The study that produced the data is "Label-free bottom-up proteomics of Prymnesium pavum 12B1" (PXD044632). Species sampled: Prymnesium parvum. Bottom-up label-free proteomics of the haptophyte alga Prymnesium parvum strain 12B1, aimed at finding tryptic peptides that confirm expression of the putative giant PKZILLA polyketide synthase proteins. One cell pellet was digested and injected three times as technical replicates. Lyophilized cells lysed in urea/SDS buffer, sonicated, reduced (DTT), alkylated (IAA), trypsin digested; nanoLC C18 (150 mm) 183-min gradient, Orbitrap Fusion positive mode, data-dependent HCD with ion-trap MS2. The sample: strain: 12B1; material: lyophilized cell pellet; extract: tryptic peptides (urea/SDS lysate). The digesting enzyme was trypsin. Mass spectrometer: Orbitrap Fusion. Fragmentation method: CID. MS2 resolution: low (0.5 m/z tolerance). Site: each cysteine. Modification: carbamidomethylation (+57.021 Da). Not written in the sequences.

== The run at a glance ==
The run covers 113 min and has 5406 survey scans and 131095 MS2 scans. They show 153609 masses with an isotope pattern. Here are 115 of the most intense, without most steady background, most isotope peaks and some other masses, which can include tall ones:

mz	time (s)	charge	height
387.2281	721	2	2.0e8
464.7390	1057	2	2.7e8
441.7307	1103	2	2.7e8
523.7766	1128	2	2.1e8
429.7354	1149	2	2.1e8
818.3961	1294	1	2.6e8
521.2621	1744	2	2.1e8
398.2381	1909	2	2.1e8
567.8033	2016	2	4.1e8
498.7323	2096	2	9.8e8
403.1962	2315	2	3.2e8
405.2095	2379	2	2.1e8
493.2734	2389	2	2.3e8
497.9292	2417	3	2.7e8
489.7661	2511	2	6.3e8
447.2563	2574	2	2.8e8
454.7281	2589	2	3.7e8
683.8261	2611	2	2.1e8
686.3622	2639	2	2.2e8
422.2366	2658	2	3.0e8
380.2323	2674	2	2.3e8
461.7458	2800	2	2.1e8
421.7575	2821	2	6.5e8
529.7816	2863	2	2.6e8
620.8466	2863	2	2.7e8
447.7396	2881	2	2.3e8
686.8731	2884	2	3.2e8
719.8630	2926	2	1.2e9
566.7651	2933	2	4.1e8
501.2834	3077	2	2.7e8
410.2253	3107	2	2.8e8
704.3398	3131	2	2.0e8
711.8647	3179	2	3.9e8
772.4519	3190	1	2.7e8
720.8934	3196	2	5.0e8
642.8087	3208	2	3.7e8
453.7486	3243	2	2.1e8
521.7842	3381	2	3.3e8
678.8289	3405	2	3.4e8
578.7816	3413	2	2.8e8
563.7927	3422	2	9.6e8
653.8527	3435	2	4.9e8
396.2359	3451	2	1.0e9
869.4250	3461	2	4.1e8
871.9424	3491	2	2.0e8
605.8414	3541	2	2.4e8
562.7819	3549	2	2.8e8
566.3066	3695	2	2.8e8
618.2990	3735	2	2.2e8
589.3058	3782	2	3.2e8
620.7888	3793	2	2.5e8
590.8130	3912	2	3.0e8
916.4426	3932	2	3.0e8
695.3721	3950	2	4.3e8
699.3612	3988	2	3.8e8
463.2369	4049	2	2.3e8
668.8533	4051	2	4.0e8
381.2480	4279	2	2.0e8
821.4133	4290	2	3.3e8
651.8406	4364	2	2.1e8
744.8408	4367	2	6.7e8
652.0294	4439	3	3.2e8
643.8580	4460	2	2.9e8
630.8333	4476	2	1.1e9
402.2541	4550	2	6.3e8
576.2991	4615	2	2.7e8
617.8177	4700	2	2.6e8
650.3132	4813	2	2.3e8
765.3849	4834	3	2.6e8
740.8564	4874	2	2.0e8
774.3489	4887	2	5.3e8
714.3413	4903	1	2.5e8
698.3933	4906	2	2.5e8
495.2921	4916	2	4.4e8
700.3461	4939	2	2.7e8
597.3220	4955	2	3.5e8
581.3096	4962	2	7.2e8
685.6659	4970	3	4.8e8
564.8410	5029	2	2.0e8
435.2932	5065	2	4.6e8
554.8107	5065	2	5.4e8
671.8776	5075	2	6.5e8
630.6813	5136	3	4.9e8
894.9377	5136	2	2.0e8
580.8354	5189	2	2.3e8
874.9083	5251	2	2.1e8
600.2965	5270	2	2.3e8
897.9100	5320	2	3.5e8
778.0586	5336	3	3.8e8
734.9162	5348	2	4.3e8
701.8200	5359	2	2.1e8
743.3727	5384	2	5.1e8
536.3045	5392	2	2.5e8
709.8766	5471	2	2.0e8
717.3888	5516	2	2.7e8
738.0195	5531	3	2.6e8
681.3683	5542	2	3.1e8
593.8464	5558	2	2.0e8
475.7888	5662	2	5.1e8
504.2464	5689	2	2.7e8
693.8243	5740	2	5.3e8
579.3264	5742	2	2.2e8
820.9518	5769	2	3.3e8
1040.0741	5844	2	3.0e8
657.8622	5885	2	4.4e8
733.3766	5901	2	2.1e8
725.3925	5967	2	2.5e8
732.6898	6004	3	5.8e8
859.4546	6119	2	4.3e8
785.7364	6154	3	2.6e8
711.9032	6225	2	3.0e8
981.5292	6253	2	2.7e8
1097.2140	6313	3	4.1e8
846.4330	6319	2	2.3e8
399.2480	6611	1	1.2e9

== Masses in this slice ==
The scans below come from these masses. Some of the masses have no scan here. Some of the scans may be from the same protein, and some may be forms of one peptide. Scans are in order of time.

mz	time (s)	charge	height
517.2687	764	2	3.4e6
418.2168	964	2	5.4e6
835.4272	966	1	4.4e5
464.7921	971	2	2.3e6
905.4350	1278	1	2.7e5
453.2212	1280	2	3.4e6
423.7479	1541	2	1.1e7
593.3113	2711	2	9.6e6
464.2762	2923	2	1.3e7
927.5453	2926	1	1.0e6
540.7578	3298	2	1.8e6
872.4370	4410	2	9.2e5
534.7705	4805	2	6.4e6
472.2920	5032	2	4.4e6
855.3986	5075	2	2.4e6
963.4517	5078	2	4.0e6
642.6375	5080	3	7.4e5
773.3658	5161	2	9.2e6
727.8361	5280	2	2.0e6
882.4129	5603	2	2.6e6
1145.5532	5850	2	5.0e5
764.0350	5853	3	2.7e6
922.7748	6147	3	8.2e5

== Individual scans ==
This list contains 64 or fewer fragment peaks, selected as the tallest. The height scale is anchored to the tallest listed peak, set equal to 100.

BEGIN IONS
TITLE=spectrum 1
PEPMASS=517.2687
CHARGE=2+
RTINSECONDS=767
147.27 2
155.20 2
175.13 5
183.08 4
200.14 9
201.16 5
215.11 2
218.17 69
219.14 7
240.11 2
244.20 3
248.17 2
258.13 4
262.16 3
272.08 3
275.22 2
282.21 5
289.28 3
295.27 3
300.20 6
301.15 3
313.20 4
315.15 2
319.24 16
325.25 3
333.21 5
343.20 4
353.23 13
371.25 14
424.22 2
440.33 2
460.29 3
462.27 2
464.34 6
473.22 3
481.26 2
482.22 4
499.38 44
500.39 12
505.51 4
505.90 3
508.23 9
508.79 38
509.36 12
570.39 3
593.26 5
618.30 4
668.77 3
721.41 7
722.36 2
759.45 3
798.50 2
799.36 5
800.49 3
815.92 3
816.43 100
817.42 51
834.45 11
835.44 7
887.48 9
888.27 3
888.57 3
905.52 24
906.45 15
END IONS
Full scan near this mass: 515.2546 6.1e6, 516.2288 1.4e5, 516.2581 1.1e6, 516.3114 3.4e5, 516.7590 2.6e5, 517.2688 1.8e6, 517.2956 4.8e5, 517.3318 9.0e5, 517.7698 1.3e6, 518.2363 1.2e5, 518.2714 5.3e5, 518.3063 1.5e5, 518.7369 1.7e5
Potential peptides:
1. KAIQEMDAK [99%]
Protein: CSC1/OSCA1-like cytosolic domain-containing protein (AB1Y20_010460, A0AB34IPL9)
Peak annotations: y1+ 147.27; b2-NH3+ 183.08; b2+ 200.14; y2+ 218.17; b3-H2O+ 295.27; b3+ 313.20; y3-H2O+ 315.15; y3+ 333.21; b4-NH3+ 424.22; y4+ 464.34; precursor-H2O++ 508.23; b5+ 570.39; y5+ 593.26; y6+ 721.41; y6+ iso1 722.36; b7-H2O+ 798.50; b7-NH3+ 799.36; b7+ 816.43; b7+ iso1 817.42; y7+ 834.45; y7+ iso1 835.44; b8+ 887.48; y8+ 905.52; y8+ iso1 906.45

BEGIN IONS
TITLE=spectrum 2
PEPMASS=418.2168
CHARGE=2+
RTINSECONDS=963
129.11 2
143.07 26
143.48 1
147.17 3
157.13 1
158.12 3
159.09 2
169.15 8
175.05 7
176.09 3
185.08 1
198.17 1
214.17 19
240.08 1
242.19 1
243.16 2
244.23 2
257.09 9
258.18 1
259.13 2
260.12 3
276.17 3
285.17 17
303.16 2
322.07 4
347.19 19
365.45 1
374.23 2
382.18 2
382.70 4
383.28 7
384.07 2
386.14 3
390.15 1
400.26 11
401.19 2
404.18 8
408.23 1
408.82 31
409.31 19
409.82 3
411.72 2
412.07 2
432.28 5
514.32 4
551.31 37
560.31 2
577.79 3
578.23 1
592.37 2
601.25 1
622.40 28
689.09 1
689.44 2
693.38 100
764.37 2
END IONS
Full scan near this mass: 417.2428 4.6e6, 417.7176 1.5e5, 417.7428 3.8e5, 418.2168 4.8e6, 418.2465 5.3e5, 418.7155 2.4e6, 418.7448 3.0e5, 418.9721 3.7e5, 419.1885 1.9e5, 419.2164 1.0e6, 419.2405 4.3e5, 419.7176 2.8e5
Potential peptides:
1. AAAAFQEK [99%]
Protein: CSC1/OSCA1-like cytosolic domain-containing protein (AB1Y20_010460, A0AB34IPL9)
Peak annotations: b2+ 143.07; y1+ 147.17; b3+ 214.17; a4+ 257.09; y2+ 276.17; b4+ 285.17; y6++ 347.19; y7++ 382.70; y3-H2O+ 386.14; y3+ 404.18; precursor-H2O++ 408.82; b5+ 432.28; y4+ 551.31; b6+ 560.31; y5+ 622.40; y6+ 693.38

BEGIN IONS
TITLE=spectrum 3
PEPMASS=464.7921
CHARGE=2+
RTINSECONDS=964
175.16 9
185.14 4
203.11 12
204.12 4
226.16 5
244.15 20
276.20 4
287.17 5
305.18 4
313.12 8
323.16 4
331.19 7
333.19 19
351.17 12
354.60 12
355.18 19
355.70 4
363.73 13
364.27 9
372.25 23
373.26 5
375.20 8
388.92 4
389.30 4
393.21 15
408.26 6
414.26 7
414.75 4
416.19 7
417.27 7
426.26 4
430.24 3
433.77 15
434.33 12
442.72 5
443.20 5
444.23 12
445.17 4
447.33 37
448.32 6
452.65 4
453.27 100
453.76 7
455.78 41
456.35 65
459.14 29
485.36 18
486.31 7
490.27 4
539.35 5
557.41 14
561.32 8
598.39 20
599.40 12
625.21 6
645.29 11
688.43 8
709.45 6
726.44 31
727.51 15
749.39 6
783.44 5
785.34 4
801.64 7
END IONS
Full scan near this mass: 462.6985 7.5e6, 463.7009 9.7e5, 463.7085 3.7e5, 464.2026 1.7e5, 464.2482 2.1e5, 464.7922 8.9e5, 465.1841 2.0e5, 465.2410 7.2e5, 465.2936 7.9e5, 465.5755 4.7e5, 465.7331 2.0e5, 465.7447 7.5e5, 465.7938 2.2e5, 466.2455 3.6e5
Potential peptides:
1. TTQLLKPK [99%]
Protein: 30S ribosomal protein S15 (AB1Y20_003748, A0AB34J4R7)
Peak annotations: a2+ 175.16; b2-H2O+ 185.14; b2+ 203.11; y2-H2O+ 226.16; y2+ 244.15; b3-H2O+ 313.12; b3+ 331.19; y3-NH3+ 355.18; y6++ 363.73; y3+ 372.25; y3+ iso1 373.26; y7++ 414.26; a4+ 416.19; b4-H2O+ 426.26; b4+ 444.23; b4+ iso1 445.17; precursor-H2O++ 455.78; y4+ 485.36; y4+ iso1 486.31; b5-H2O+ 539.35; b5+ 557.41; y5+ 598.39; y6-NH3+ 709.45; y6+ 726.44; y6+ iso1 727.51

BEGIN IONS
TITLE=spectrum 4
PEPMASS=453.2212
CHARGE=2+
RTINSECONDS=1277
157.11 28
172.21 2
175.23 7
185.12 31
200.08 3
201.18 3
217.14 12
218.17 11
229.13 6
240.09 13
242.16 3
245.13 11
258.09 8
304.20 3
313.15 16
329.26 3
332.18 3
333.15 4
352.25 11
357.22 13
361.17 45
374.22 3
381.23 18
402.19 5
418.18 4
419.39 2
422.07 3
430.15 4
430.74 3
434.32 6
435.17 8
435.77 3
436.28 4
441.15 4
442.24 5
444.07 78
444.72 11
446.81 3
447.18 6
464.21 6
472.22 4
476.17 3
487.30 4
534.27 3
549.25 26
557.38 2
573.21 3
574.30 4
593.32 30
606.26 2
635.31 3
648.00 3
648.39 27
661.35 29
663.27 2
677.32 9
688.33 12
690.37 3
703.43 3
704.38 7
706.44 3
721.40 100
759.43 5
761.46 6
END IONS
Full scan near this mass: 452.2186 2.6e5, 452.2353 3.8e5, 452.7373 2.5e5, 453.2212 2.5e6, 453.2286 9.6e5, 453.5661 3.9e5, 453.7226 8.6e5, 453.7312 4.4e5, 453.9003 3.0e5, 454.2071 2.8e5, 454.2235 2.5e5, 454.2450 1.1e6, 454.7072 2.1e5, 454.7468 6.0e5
Against scan 1, the neutral mass is about 128.09 Da lighter. Recurring here: that scan's y2+, y3+, y4+, y5+ and y6+. Shifted by that mass: scan 1's b3+ to 185.12 (b2+ here), b5+ to 442.24 (b4+ here), b7+ to 688.33 (b6+ here), b8+ to 759.43 (b7+ here).
Potential peptides:
1. AIQEMDAK [99%]
Protein: CSC1/OSCA1-like cytosolic domain-containing protein (AB1Y20_010460, A0AB34IPL9)
Peak annotations: a2+ 157.11; b2+ 185.12; y2+ 218.17; b3+ 313.15; y3+ 333.15; y6-H2O++ 352.25; y6++ 361.17; b4+ 442.24; precursor-H2O++ 444.07; y4-NH3+ 447.18; y4+ 464.21; b5+ 573.21; y5+ 593.32; b6+ 688.33; y6-H2O+ 703.43; y6+ 721.40; b7+ 759.43

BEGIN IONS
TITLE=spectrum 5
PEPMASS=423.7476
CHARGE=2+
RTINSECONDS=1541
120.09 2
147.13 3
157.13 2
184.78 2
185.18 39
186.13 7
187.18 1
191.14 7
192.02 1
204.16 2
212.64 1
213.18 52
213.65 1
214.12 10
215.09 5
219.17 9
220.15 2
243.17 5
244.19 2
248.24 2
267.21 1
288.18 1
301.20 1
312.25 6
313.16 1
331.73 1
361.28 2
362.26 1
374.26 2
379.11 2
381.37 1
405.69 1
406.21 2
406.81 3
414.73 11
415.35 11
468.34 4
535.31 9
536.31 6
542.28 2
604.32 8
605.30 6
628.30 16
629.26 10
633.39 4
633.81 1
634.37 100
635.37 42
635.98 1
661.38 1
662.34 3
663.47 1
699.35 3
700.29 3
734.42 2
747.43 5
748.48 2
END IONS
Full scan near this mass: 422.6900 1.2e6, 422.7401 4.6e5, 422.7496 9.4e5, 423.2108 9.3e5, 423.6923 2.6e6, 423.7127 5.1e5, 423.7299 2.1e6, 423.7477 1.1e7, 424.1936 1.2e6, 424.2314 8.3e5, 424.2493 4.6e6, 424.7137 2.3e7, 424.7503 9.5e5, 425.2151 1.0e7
Potential peptides:
1. VLVDTATK [60%]
Protein: CSC1/OSCA1-like cytosolic domain-containing protein (AB1Y20_010460, A0AB34IPL9), if the peptide is right
Peak annotations: y1+ 147.13; a2+ 185.18; b2+ 213.18; b3+ 312.25; precursor-H2O++ 414.73; y5+ 535.31; y6+ 634.37; y6+ iso1 635.37; y7+ 747.43; y7+ iso1 748.48

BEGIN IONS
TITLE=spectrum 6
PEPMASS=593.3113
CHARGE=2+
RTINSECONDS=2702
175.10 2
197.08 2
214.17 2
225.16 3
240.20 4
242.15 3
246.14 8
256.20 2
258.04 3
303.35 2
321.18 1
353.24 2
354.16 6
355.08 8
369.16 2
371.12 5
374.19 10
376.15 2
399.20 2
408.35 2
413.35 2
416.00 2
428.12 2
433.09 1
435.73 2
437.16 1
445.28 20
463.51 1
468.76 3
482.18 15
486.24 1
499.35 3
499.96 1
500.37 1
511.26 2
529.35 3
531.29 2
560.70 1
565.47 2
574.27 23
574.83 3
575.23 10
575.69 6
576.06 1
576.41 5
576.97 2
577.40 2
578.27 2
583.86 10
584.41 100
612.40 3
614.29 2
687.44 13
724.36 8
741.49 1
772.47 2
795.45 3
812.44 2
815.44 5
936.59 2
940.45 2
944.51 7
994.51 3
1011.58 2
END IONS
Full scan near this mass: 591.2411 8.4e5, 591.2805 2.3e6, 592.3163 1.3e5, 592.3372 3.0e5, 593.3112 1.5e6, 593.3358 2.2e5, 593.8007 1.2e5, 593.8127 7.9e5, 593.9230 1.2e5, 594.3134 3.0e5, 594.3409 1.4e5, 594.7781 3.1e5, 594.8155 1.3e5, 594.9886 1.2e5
Potential peptides:
1. QLEQLEAQAR [99%]
Protein: CSC1/OSCA1-like cytosolic domain-containing protein (AB1Y20_010460, A0AB34IPL9)
Peak annotations: y1+ 175.10; a2+ 214.17; b2-NH3+ 225.16; b2+ 242.15; y2+ 246.14; b3-NH3+ 354.16; b3+ 371.12; y3+ 374.19; y4+ 445.28; b4-NH3+ 482.18; b4+ 499.35; y9++ 529.35; y5+ 574.27; precursor-H2O++ 584.41; b5+ 612.40; y6+ 687.44; b6-NH3+ 724.36; b7-NH3+ 795.45; y7+ 815.44; y8+ 944.51; b9-NH3+ 994.51; b9+ 1011.58

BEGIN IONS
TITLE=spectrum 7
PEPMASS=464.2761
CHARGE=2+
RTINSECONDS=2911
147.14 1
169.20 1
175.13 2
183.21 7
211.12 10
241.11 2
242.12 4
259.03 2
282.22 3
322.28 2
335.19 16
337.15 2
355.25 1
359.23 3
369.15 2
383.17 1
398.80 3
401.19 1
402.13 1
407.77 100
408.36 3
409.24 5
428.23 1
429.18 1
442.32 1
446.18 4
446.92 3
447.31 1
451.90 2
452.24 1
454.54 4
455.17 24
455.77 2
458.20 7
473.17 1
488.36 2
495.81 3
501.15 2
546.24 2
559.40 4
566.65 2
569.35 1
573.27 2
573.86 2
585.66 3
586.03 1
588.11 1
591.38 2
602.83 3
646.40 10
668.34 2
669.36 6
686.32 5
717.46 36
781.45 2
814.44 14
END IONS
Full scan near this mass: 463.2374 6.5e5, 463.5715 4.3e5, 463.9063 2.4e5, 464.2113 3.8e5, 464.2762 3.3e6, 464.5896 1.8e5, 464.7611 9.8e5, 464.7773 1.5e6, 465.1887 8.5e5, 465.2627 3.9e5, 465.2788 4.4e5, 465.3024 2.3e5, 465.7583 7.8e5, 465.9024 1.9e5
Potential peptides:
1. LPASAEVLK [99%]
Protein: CSC1/OSCA1-like cytosolic domain-containing protein (AB1Y20_010460, A0AB34IPL9)
Peak annotations: a2+ 183.21; b2+ 211.12; y2-H2O+ 242.12; b3+ 282.22; b4+ 369.15; y8++ 407.77; precursor-H2O++ 455.17; y5+ 559.40; y6+ 646.40; b7+ 668.34; y7+ 717.46; b8+ 781.45; y8+ 814.44

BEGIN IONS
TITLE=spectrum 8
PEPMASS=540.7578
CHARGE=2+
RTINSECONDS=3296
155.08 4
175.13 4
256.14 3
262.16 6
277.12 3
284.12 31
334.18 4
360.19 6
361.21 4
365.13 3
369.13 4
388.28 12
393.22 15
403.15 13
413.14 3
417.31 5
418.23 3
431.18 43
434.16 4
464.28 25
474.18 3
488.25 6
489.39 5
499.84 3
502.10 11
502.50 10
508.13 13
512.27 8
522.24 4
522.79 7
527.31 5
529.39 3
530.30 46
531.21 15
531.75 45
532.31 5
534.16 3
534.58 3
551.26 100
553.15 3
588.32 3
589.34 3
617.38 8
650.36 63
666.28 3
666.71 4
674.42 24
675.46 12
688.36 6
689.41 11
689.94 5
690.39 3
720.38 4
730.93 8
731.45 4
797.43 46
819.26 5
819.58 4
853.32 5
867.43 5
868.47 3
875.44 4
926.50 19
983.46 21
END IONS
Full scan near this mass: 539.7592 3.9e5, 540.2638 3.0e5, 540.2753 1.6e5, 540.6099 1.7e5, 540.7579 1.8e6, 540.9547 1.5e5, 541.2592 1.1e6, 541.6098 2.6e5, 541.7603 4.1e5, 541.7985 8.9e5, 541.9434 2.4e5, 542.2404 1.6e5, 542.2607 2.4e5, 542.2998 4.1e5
Potential peptides:
1. PGEFVSAMSR [99%]
Protein: CSC1/OSCA1-like cytosolic domain-containing protein (AB1Y20_010460, A0AB34IPL9)
Peak annotations: b2+ 155.08; y1+ 175.13; a3+ 256.14; y2+ 262.16; b3+ 284.12; y3+ 393.22; a4+ 403.15; b4-H2O+ 413.14; b4+ 431.18; y4+ 464.28; b5-H2O+ 512.27; b5+ 530.30; b5+ iso1 531.21; precursor-H2O++ 531.75; y5-NH3+ 534.16; y5+ 551.26; a6+ 589.34; b6+ 617.38; y6+ 650.36; b7+ 688.36; y7+ 797.43; y8+ 926.50; y9+ 983.46

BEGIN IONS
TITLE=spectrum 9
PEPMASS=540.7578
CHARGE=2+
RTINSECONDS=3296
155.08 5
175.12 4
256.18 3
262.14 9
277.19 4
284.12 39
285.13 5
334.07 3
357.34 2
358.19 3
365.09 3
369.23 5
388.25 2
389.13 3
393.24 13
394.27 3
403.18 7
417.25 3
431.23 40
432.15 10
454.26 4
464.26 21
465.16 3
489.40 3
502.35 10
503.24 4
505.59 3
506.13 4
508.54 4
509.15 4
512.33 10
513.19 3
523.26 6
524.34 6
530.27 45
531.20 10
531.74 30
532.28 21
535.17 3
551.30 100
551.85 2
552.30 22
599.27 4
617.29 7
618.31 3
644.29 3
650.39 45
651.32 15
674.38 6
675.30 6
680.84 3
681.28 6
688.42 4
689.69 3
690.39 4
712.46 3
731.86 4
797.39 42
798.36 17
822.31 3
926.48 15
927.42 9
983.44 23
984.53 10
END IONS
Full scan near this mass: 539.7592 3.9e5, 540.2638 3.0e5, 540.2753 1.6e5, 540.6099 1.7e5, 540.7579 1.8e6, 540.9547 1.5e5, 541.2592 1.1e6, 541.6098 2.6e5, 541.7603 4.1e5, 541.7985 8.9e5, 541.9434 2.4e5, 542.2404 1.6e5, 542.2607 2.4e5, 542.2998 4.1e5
Same precursor as scan 8 and at about the same time. The peaks in common include that scan's y2+, y3+, y4+, y5+, y6+, y7+, y8+ and y9+.
Potential peptides:
1. PGEFVSAMSR [99%]
Protein: CSC1/OSCA1-like cytosolic domain-containing protein (AB1Y20_010460, A0AB34IPL9)
Peak annotations: b2+ 155.08; y1+ 175.12; a3+ 256.18; y2+ 262.14; b3+ 284.12; y3+ 393.24; y3+ iso1 394.27; a4+ 403.18; b4+ 431.23; b4+ iso1 432.15; y4+ 464.26; y4+ iso1 465.16; b5-H2O+ 512.33; b5-H2O+ iso1 513.19; b5+ 530.27; b5+ iso1 531.20; precursor-H2O++ 531.74; y5+ 551.30; b6-H2O+ 599.27; b6+ 617.29; b6+ iso1 618.31; y6+ 650.39; y6+ iso1 651.32; b7+ 688.42; y7+ 797.39; y7+ iso1 798.36; y8+ 926.48; y8+ iso1 927.42; y9+ 983.44; y9+ iso1 984.53

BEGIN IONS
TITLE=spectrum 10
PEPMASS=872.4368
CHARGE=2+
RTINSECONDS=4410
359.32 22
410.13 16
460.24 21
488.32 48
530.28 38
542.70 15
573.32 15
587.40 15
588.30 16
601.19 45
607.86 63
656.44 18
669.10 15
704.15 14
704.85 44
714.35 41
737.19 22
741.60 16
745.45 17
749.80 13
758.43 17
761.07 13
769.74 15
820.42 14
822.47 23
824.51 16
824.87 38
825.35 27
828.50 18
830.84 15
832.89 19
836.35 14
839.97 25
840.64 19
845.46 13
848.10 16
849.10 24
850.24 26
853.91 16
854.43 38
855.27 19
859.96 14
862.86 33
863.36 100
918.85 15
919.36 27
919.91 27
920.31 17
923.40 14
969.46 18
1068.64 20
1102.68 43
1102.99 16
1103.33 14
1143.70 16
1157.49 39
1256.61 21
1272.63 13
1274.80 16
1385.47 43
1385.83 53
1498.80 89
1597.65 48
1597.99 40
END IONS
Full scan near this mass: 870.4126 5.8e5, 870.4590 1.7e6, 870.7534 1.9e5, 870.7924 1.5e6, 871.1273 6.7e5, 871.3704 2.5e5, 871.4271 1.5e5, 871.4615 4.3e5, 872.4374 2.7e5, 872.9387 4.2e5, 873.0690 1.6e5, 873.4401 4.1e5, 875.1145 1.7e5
Potential peptides:
1. (-17.03)-QTTTDAIERQEELVK [99%]
Protein: CSC1/OSCA1-like cytosolic domain-containing protein (AB1Y20_010460, A0AB34IPL9)
Peak annotations: y3+ 359.32; y4+ 488.32; b5+ 530.28; a6+ 573.32; b6+ 601.19; y10++ 607.86; b7+ 714.35; y6+ 745.45; b8-H2O+ 825.35; precursor-H2O++ 863.36; y9+ 1143.70; b11+ 1256.61; b12+ 1385.83; b13+ 1498.80; b14+ 1597.65

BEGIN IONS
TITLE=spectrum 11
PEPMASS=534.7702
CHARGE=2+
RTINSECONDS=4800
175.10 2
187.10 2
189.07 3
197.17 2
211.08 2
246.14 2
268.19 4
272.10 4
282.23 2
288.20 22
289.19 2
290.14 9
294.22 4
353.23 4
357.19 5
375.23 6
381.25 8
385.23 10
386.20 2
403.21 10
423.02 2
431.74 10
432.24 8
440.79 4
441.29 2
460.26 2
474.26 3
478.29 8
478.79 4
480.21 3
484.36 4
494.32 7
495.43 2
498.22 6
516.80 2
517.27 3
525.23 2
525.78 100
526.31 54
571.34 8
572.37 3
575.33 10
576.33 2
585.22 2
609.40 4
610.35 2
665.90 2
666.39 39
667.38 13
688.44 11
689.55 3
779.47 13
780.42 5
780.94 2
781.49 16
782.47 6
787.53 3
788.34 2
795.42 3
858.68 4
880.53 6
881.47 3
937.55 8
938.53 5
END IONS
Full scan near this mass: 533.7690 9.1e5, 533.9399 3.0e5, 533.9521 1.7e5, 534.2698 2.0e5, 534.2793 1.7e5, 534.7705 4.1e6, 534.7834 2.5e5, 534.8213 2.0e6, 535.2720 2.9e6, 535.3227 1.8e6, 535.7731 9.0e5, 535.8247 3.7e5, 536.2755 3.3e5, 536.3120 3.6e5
Potential peptides:
1. MGTIGDSIFK [98%]
Protein: CSC1/OSCA1-like cytosolic domain-containing protein (AB1Y20_010460, A0AB34IPL9)
Peak annotations: b2+ 189.07; b3-H2O+ 272.10; b3+ 290.14; y2+ 294.22; a4+ 375.23; b4-H2O+ 385.23; b4-H2O+ iso1 386.20; b4+ 403.21; y8-H2O++ 431.74; y8++ 440.79; b5+ 460.26; y4+ 494.32; y4+ iso1 495.43; precursor-H2O++ 525.78; b6+ 575.33; b6+ iso1 576.33; y5+ 609.40; y5+ iso1 610.35; y6+ 666.39; y6+ iso1 667.38; y7+ 779.47; y7+ iso1 780.42; y8+ 880.53; y8+ iso1 881.47; y9+ 937.55; y9+ iso1 938.53

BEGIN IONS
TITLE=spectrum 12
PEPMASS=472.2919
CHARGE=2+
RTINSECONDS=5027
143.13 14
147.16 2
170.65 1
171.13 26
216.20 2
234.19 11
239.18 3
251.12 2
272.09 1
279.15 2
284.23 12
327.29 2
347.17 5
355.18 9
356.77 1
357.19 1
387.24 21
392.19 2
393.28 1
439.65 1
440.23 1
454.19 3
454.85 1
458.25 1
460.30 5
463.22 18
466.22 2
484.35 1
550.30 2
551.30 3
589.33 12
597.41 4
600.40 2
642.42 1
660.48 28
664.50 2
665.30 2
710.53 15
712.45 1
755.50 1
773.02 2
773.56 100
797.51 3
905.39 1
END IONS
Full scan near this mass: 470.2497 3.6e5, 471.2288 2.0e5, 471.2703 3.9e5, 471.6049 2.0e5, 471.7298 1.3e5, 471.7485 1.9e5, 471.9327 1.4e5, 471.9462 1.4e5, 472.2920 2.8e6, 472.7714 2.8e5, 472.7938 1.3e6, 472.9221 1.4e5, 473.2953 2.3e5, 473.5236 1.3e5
Potential peptides:
1. AVLAELLSK [99%]
Protein: histidine--tRNA ligase (AB1Y20_022429, A0AB34JIT4)
Peak annotations: a2+ 143.13; y1+ 147.16; b2+ 171.13; y2+ 234.19; b3+ 284.23; a4+ 327.29; y3+ 347.17; b4+ 355.18; y7++ 387.24; y4+ 460.30; precursor-H2O++ 463.22; b5-H2O+ 466.22; b5+ 484.35; y5+ 589.33; b6+ 597.41; y6+ 660.48; b7+ 710.53; y7+ 773.56; b8+ 797.51

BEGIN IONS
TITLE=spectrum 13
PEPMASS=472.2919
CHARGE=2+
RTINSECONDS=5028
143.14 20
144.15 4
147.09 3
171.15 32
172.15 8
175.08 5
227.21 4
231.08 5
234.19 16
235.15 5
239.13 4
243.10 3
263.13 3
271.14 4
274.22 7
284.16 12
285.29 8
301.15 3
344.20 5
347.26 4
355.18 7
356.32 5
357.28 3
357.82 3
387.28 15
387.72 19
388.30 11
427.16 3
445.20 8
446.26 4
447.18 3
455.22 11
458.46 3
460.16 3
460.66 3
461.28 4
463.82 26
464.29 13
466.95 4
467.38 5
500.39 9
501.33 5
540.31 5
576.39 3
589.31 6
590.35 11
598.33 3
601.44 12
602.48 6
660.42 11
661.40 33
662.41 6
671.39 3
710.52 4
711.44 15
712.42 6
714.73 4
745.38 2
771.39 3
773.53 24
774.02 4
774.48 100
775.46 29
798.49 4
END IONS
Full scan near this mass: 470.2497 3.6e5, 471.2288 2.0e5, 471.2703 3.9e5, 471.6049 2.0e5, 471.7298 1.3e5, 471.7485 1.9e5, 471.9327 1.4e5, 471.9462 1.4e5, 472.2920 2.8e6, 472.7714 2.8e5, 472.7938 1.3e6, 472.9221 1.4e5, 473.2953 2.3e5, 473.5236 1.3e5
The same precursor as scan 12 and at about the same time. The peaks in common include scan 12's b7+, y1+, y2+, y3+, y5+, y6+, y7+ and y7++.
Potential peptides:
1. AVLAELLSK [99%]
Protein: histidine--tRNA ligase (AB1Y20_022429, A0AB34JIT4)
Peak annotations: a2+ 143.14; y1+ 147.09; b2+ 171.15; y2+ 234.19; b3+ 284.16; y3+ 347.26; b4+ 355.18; y7++ 387.72; y5+ 589.31; y6+ 660.42; b7+ 710.52; y7+ 773.53

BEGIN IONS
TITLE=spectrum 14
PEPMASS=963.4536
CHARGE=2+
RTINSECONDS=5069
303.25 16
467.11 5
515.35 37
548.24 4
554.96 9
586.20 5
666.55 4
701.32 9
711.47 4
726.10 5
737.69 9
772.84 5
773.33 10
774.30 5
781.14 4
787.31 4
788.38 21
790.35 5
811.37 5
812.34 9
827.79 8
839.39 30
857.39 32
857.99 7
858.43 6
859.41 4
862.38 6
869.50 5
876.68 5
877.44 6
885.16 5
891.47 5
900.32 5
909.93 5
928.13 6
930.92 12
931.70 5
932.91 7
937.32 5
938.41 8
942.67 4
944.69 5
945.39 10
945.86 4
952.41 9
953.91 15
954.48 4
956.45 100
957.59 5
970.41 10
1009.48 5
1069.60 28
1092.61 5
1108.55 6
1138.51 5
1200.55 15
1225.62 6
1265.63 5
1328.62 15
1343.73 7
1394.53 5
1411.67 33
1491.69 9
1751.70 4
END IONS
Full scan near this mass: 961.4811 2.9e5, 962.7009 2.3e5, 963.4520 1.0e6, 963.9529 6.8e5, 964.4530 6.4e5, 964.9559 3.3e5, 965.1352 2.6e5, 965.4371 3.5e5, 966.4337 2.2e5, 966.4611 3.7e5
Potential peptides:
1. SAIYYQMLPASGEPDQR [99%]
Protein: CSC1/OSCA1-like cytosolic domain-containing protein (AB1Y20_010460, A0AB34IPL9)
Peak annotations: y2+ 303.25; y4+ 515.35; y6+ 701.32; y7+ 788.38; y14++ 827.79; b7-H2O+ 839.39; b7+ 857.39; y9-H2O+ 938.41; b8-H2O+ 952.41; precursor-H2O++ 954.48; y9+ 956.45; y9+ iso1 957.59; b8+ 970.41; y10+ 1069.60; b10+ 1138.51; y11+ 1200.55; b11+ 1225.62; b12-NH3+ 1265.63; y12+ 1328.62; b13+ 1411.67; y13+ 1491.69; b16+ 1751.70

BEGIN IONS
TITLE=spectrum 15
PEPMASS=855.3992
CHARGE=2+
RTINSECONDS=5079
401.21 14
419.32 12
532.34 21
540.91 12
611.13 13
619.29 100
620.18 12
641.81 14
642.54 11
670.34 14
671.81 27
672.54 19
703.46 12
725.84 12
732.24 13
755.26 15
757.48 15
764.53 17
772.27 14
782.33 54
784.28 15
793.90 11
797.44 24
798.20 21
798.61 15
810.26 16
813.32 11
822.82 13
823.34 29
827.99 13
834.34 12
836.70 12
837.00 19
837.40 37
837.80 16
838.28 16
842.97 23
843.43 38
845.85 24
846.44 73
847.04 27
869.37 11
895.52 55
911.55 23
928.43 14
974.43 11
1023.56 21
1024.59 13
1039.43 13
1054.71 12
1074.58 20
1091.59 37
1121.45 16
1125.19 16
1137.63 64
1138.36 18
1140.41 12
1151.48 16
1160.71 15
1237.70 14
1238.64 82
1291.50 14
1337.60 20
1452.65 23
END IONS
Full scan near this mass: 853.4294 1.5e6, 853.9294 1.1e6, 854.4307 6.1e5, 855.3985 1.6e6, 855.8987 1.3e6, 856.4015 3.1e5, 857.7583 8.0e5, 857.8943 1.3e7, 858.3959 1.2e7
Potential peptides:
1. AGEDVTNQLYSLEDR [99%]
Protein: histidine--tRNA ligase (AB1Y20_022429, A0AB34JIT4)
Peak annotations: y3-H2O+ 401.21; y3+ 419.32; y4+ 532.34; y5+ 619.29; y5+ iso1 620.18; b7-NH3+ 670.34; y6+ 782.33; b8-H2O+ 797.44; precursor-H2O++ 846.44; y7+ 895.52; b9-NH3+ 911.55; b9+ 928.43; y8+ 1023.56; y8+ iso1 1024.59; b10-NH3+ 1074.58; b10+ 1091.59; y9+ 1137.63; y10+ 1238.64; y11+ 1337.60; y12+ 1452.65

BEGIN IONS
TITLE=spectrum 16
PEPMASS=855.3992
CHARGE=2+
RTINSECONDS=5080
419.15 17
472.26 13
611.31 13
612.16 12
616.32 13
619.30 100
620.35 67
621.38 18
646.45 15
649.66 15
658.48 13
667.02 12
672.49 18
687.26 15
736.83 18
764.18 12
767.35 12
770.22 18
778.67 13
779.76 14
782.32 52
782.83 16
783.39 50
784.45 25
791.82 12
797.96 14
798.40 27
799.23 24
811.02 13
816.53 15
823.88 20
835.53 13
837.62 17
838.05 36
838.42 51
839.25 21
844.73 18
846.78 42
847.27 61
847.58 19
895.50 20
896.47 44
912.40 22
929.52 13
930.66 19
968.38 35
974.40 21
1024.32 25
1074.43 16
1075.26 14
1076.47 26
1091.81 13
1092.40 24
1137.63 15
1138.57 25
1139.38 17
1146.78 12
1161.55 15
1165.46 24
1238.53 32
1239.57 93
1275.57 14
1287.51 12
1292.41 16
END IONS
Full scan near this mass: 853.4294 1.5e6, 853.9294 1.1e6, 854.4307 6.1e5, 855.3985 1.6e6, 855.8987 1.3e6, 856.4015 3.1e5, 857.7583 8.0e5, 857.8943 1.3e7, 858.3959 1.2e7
Same precursor as scan 15 and at about the same time. The peaks in common include scan 15's y3+, y5+, y6+, y7+, y9+ and y10+.
Potential peptides:
1. AGEDVTNQLYSLEDR [99%]
Protein: histidine--tRNA ligase (AB1Y20_022429, A0AB34JIT4)
Peak annotations: y3+ 419.15; b5+ 472.26; y5+ 619.30; b7+ 687.26; y6+ 782.32; b8-NH3+ 798.40; precursor-H2O++ 846.78; precursor-NH3++ 847.27; y7+ 895.50; b10-NH3+ 1074.43; y9+ 1137.63; b11-NH3+ 1161.55; y10+ 1238.53

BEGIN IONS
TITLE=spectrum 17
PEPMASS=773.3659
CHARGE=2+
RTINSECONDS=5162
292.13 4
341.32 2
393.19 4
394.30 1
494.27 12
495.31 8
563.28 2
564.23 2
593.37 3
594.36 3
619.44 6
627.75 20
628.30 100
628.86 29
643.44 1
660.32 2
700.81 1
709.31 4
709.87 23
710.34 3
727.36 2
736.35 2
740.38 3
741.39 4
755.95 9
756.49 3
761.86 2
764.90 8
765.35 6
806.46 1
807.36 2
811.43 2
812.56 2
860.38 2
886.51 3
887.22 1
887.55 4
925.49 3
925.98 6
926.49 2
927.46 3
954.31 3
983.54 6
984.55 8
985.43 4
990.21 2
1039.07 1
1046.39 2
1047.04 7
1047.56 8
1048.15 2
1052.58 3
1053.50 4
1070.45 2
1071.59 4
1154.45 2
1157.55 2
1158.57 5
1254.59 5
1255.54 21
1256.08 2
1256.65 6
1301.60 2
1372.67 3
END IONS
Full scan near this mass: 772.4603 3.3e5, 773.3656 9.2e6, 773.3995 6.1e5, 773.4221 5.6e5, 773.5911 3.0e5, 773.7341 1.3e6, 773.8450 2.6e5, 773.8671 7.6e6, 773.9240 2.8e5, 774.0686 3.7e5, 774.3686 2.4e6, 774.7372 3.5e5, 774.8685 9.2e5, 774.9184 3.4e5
Potential peptides:
1. GAYPSSGDAFVTFAR [99%]
Protein: CSC1/OSCA1-like cytosolic domain-containing protein (AB1Y20_010460, A0AB34IPL9)
Peak annotations: b3+ 292.13; y3+ 393.19; y4+ 494.27; b6+ 563.28; y5+ 593.37; y12++ 628.30; y13++ 709.31; y6+ 740.38; y7+ 811.43; y9+ 983.54; y10-NH3+ 1053.50; y11+ 1157.55; y12+ 1254.59

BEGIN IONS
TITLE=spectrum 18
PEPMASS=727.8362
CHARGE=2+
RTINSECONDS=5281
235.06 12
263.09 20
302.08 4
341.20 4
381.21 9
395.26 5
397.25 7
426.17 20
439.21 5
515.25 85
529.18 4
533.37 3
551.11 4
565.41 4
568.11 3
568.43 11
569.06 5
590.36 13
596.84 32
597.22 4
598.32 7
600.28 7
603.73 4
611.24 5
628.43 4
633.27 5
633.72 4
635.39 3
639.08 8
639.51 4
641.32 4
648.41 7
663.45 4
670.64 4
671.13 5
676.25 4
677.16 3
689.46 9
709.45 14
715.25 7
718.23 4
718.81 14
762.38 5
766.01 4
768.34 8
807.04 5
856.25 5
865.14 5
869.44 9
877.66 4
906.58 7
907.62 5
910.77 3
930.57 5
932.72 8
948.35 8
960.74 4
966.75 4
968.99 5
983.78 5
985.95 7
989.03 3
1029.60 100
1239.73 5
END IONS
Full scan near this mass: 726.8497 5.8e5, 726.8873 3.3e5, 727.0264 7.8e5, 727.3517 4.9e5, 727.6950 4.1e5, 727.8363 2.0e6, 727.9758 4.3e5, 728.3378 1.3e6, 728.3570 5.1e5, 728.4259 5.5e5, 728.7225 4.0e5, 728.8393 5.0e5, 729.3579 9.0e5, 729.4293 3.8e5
Potential peptides:
1. DFYPGGEVGGMGLR [99%]
Protein: histidine--tRNA ligase (AB1Y20_022429, A0AB34JIT4)
Peak annotations: a2+ 235.06; b2+ 263.09; b3+ 426.17; y11++ or y5-H2O+ 515.25; y5+ 533.37; y6+ 590.36; y12++ 596.84; y7+ 689.46; precursor-H2O++ 718.81; y11+ 1029.60

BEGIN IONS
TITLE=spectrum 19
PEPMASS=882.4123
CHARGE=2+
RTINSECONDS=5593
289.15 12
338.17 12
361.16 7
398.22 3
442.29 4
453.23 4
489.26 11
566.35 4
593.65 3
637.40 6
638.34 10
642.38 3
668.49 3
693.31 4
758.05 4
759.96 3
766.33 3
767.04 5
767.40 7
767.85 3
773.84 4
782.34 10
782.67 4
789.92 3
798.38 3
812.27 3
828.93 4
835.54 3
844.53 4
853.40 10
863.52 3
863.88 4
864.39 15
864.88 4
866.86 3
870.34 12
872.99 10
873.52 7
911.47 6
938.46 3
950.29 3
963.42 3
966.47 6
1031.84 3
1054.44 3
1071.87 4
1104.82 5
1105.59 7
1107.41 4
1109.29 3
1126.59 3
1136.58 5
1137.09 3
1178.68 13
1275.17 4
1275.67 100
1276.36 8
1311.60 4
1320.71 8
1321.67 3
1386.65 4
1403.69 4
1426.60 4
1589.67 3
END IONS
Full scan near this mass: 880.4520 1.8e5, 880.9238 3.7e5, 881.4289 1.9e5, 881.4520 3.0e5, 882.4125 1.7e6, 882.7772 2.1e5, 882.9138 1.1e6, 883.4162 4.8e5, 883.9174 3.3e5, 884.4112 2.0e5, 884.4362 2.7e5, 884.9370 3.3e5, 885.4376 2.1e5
Potential peptides:
1. SLCQPPDLSEALDYR [99%]
Protein: CSC1/OSCA1-like cytosolic domain-containing protein (AB1Y20_010460, A0AB34IPL9)
Peak annotations: y2+ 338.17; b3+ 361.16; y3+ 453.23; b4+ 489.26; y4+ 566.35; y5+ 637.40; y11++ 638.34; y6+ 766.33; y13++ 782.34; b7+ 798.38; y7+ 853.40; precursor-H2O++ 873.52; b8+ 911.47; y8+ 966.47; y10+ 1178.68; y11+ 1275.67; b12+ 1311.60; y12-NH3+ 1386.65; y12+ 1403.69; b13+ 1426.60; b14+ 1589.67

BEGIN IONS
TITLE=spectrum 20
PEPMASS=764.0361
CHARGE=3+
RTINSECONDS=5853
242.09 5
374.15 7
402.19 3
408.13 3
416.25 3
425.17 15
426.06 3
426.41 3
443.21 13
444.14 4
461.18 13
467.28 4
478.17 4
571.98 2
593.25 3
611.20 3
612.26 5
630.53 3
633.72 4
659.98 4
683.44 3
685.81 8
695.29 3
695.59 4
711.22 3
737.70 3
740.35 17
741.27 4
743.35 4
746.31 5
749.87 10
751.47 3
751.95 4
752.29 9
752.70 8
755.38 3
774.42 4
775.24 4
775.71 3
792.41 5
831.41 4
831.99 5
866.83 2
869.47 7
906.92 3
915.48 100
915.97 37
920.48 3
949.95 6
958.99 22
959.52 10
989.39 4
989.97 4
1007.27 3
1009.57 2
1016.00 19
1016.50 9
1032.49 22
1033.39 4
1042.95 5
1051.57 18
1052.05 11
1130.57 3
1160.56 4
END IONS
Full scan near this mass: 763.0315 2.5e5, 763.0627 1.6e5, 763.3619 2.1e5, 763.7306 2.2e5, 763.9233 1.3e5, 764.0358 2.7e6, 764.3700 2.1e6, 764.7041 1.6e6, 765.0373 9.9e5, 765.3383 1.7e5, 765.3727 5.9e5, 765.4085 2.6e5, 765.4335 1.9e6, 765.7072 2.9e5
Potential peptides:
1. TSANSPAYKPLQYEFDMLSK [99%]
Protein: CSC1/OSCA1-like cytosolic domain-containing protein (AB1Y20_010460, A0AB34IPL9)
Peak annotations: b3-H2O+ 242.09; b4+ 374.15; b5-H2O+ 443.21; b5+ 461.18; y5+ 593.25; b7-NH3+ 612.26; y11++ 685.81; y6+ 740.35; y6+ iso1 741.27; y12++ 749.87; b8-H2O+ 774.42; b8+ 792.41; y13++ 831.41; y7+ 869.47; y15++ 915.48; b9+ 920.48; y16++ 958.99; y17++ 1016.00; y8+ 1032.49; y8+ iso1 1033.39; y18++ 1051.57; b11+ 1130.57; y9+ 1160.56

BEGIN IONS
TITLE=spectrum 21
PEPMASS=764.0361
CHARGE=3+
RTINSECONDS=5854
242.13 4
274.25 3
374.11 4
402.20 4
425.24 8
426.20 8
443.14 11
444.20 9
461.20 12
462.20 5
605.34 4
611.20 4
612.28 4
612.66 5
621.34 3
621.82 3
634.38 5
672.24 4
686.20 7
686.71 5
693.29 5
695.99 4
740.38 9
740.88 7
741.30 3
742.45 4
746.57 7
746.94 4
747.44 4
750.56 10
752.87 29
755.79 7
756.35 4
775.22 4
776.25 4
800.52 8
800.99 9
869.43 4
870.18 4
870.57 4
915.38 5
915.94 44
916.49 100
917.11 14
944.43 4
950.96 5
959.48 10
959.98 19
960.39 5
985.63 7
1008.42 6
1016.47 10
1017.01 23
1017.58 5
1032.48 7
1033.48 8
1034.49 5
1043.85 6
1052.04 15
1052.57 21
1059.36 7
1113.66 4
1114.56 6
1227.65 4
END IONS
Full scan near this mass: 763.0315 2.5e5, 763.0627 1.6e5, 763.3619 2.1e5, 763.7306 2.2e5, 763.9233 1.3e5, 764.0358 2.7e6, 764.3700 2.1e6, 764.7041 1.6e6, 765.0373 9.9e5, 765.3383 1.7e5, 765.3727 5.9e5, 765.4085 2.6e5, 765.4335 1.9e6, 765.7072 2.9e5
Same precursor as scan 20 and at about the same time. Shared peaks include scan 20's b4+, y6+, y7+, y8+, y15++ and y17++.
Potential peptides:
1. TSANSPAYKPLQYEFDMLSK [90%]
Protein: CSC1/OSCA1-like cytosolic domain-containing protein (AB1Y20_010460, A0AB34IPL9)
Peak annotations: b3-H2O+ 242.13; b4+ 374.11; b5-H2O+ 443.14; b7-NH3+ 612.28; y6+ 740.38; y7+ 869.43; y15++ 915.94; y17++ 1016.47; y8+ 1032.48

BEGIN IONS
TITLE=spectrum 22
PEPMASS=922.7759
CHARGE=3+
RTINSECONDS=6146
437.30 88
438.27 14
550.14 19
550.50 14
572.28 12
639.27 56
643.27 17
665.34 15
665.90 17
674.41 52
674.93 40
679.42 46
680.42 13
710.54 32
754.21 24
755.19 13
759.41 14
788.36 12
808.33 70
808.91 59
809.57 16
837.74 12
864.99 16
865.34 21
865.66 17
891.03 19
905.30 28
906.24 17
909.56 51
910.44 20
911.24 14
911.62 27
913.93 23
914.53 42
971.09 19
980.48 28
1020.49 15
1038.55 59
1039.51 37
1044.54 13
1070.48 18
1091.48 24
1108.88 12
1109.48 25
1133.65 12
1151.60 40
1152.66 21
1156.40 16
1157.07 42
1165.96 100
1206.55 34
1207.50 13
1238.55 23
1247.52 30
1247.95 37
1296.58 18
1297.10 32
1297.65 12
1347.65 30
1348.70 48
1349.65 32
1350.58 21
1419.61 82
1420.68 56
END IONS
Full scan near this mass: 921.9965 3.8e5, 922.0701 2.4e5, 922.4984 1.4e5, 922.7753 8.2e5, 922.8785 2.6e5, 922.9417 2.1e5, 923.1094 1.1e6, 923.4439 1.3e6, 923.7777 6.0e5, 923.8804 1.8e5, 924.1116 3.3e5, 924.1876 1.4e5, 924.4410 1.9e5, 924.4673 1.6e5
Potential peptides:
1. TVAAQHGFEEYDAPVLETEELYVR [99%]
Protein: histidine--tRNA ligase (AB1Y20_022429, A0AB34JIT4)
Peak annotations: y3+ 437.30; y3+ iso1 438.27; y4+ 550.14; b7+ 665.34; b12++ 674.93; y5+ 679.42; y5+ iso1 680.42; y6+ or b15++ 808.33; b16++ 865.34; y7+ 909.56; y7+ iso1 910.44; y15++ 913.93; b18-H2O++ 971.09; y8-H2O+ 1020.49; y8+ 1038.55; y8+ iso1 1039.51; b19++ 1044.54; b10+ 1070.48; b20++ 1109.48; y9-H2O+ 1133.65; y9+ 1151.60; y9+ iso1 1152.66; b21++ 1165.96; b22++ 1247.52; y21++ 1247.95; b23++ 1297.10; y11+ 1347.65; b12+ 1348.70; b12+ iso1 1349.65; b13+ 1419.61; b13+ iso1 1420.68

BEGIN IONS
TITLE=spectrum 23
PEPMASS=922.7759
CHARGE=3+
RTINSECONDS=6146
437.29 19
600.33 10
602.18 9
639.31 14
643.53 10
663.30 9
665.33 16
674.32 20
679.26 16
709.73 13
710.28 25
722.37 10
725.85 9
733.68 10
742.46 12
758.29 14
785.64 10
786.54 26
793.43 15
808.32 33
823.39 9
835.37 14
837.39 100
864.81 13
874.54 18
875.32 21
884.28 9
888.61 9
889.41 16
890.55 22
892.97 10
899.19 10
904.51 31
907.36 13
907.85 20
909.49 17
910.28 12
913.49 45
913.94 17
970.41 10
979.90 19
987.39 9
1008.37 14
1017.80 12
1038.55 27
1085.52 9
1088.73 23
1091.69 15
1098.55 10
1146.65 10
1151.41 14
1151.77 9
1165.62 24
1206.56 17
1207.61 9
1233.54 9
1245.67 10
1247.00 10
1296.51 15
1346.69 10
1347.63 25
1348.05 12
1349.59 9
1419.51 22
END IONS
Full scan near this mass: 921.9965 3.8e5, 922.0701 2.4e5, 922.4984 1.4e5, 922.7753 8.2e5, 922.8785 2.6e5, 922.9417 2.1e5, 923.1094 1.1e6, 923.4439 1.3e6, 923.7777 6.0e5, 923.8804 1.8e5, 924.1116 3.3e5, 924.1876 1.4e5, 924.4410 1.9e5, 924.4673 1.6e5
The same precursor as scan 22 and at about the same time. Shared peaks include scan 22's b21++, y3+, y5+, y7+, y8+, y9+, y11+ and y15++.
Potential peptides:
1. TVAAQHGFEEYDAPVLETEELYVR [99%]
Protein: histidine--tRNA ligase (AB1Y20_022429, A0AB34JIT4)
Peak annotations: y3+ 437.29; b7+ 665.33; y5+ 679.26; b13++ or y12++ 710.28; y6+ or b15++ 808.32; b16++ 864.81; y15-H2O++ 904.51; y7+ 909.49; y15++ 913.49; b18++ 979.90; y8+ 1038.55; y9+ 1151.41; b21++ 1165.62; b11+ 1233.54; b22++ 1247.00; b23++ 1296.51; y11+ 1347.63; b13+ 1419.51

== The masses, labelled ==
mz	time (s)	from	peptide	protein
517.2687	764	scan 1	KAIQEMDAK	CSC1/OSCA1-like cytosolic domain-containing protein (A0AB34IPL9)
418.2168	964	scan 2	AAAAFQEK	CSC1/OSCA1-like cytosolic domain-containing protein (A0AB34IPL9)
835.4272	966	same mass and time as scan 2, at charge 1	AAAAFQEK	CSC1/OSCA1-like cytosolic domain-containing protein (A0AB34IPL9)
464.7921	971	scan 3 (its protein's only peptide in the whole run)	TTQLLKPK	30S ribosomal protein S15 (A0AB34J4R7) (rests on one peptide)
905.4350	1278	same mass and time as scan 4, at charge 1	AIQEMDAK	CSC1/OSCA1-like cytosolic domain-containing protein (A0AB34IPL9)
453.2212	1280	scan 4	AIQEMDAK	CSC1/OSCA1-like cytosolic domain-containing protein (A0AB34IPL9)
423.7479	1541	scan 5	VLVDTATK (uncertain)	CSC1/OSCA1-like cytosolic domain-containing protein (A0AB34IPL9), if the peptide is right
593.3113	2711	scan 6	QLEQLEAQAR	CSC1/OSCA1-like cytosolic domain-containing protein (A0AB34IPL9)
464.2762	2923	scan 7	LPASAEVLK	CSC1/OSCA1-like cytosolic domain-containing protein (A0AB34IPL9)
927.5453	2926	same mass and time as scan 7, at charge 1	LPASAEVLK	CSC1/OSCA1-like cytosolic domain-containing protein (A0AB34IPL9)
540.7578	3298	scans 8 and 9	PGEFVSAMSR	CSC1/OSCA1-like cytosolic domain-containing protein (A0AB34IPL9)
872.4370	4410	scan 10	(-17.03)-QTTTDAIERQEELVK	CSC1/OSCA1-like cytosolic domain-containing protein (A0AB34IPL9)
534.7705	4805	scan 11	MGTIGDSIFK	CSC1/OSCA1-like cytosolic domain-containing protein (A0AB34IPL9)
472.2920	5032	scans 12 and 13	AVLAELLSK	histidine--tRNA ligase (A0AB34JIT4)
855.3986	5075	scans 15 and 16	AGEDVTNQLYSLEDR	histidine--tRNA ligase (A0AB34JIT4)
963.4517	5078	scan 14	SAIYYQMLPASGEPDQR	CSC1/OSCA1-like cytosolic domain-containing protein (A0AB34IPL9)
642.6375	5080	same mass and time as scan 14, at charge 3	SAIYYQMLPASGEPDQR	CSC1/OSCA1-like cytosolic domain-containing protein (A0AB34IPL9)
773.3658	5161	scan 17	GAYPSSGDAFVTFAR	CSC1/OSCA1-like cytosolic domain-containing protein (A0AB34IPL9)
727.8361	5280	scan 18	DFYPGGEVGGMGLR	histidine--tRNA ligase (A0AB34JIT4)
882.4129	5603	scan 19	SLCQPPDLSEALDYR	CSC1/OSCA1-like cytosolic domain-containing protein (A0AB34IPL9)
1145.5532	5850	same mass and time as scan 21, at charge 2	TSANSPAYKPLQYEFDMLSK	CSC1/OSCA1-like cytosolic domain-containing protein (A0AB34IPL9)
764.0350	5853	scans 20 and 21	TSANSPAYKPLQYEFDMLSK	CSC1/OSCA1-like cytosolic domain-containing protein (A0AB34IPL9)
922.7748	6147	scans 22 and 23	TVAAQHGFEEYDAPVLETEELYVR	histidine--tRNA ligase (A0AB34JIT4)

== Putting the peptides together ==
- Scans 1, 2, 4, 6, 7, 8, 9, 10, 11, 14, 17, 19, 20 and 21: 12 peptides of CSC1/OSCA1-like cytosolic domain-containing protein (AB1Y20_010460, A0AB34IPL9). These scans cover residues 78-112, 250-264, 291-300, 303-319, 337-344, 349-372, 758-767 and 827-845 of its 855 residues. Scan 5 may belong here too.
- Scans 12, 13, 15, 16, 18, 22 and 23: 4 peptides of histidine--tRNA ligase (AB1Y20_022429, A0AB34JIT4). These scans cover residues 70-83, 92-115, 117-131 and 228-236 of its 492 residues.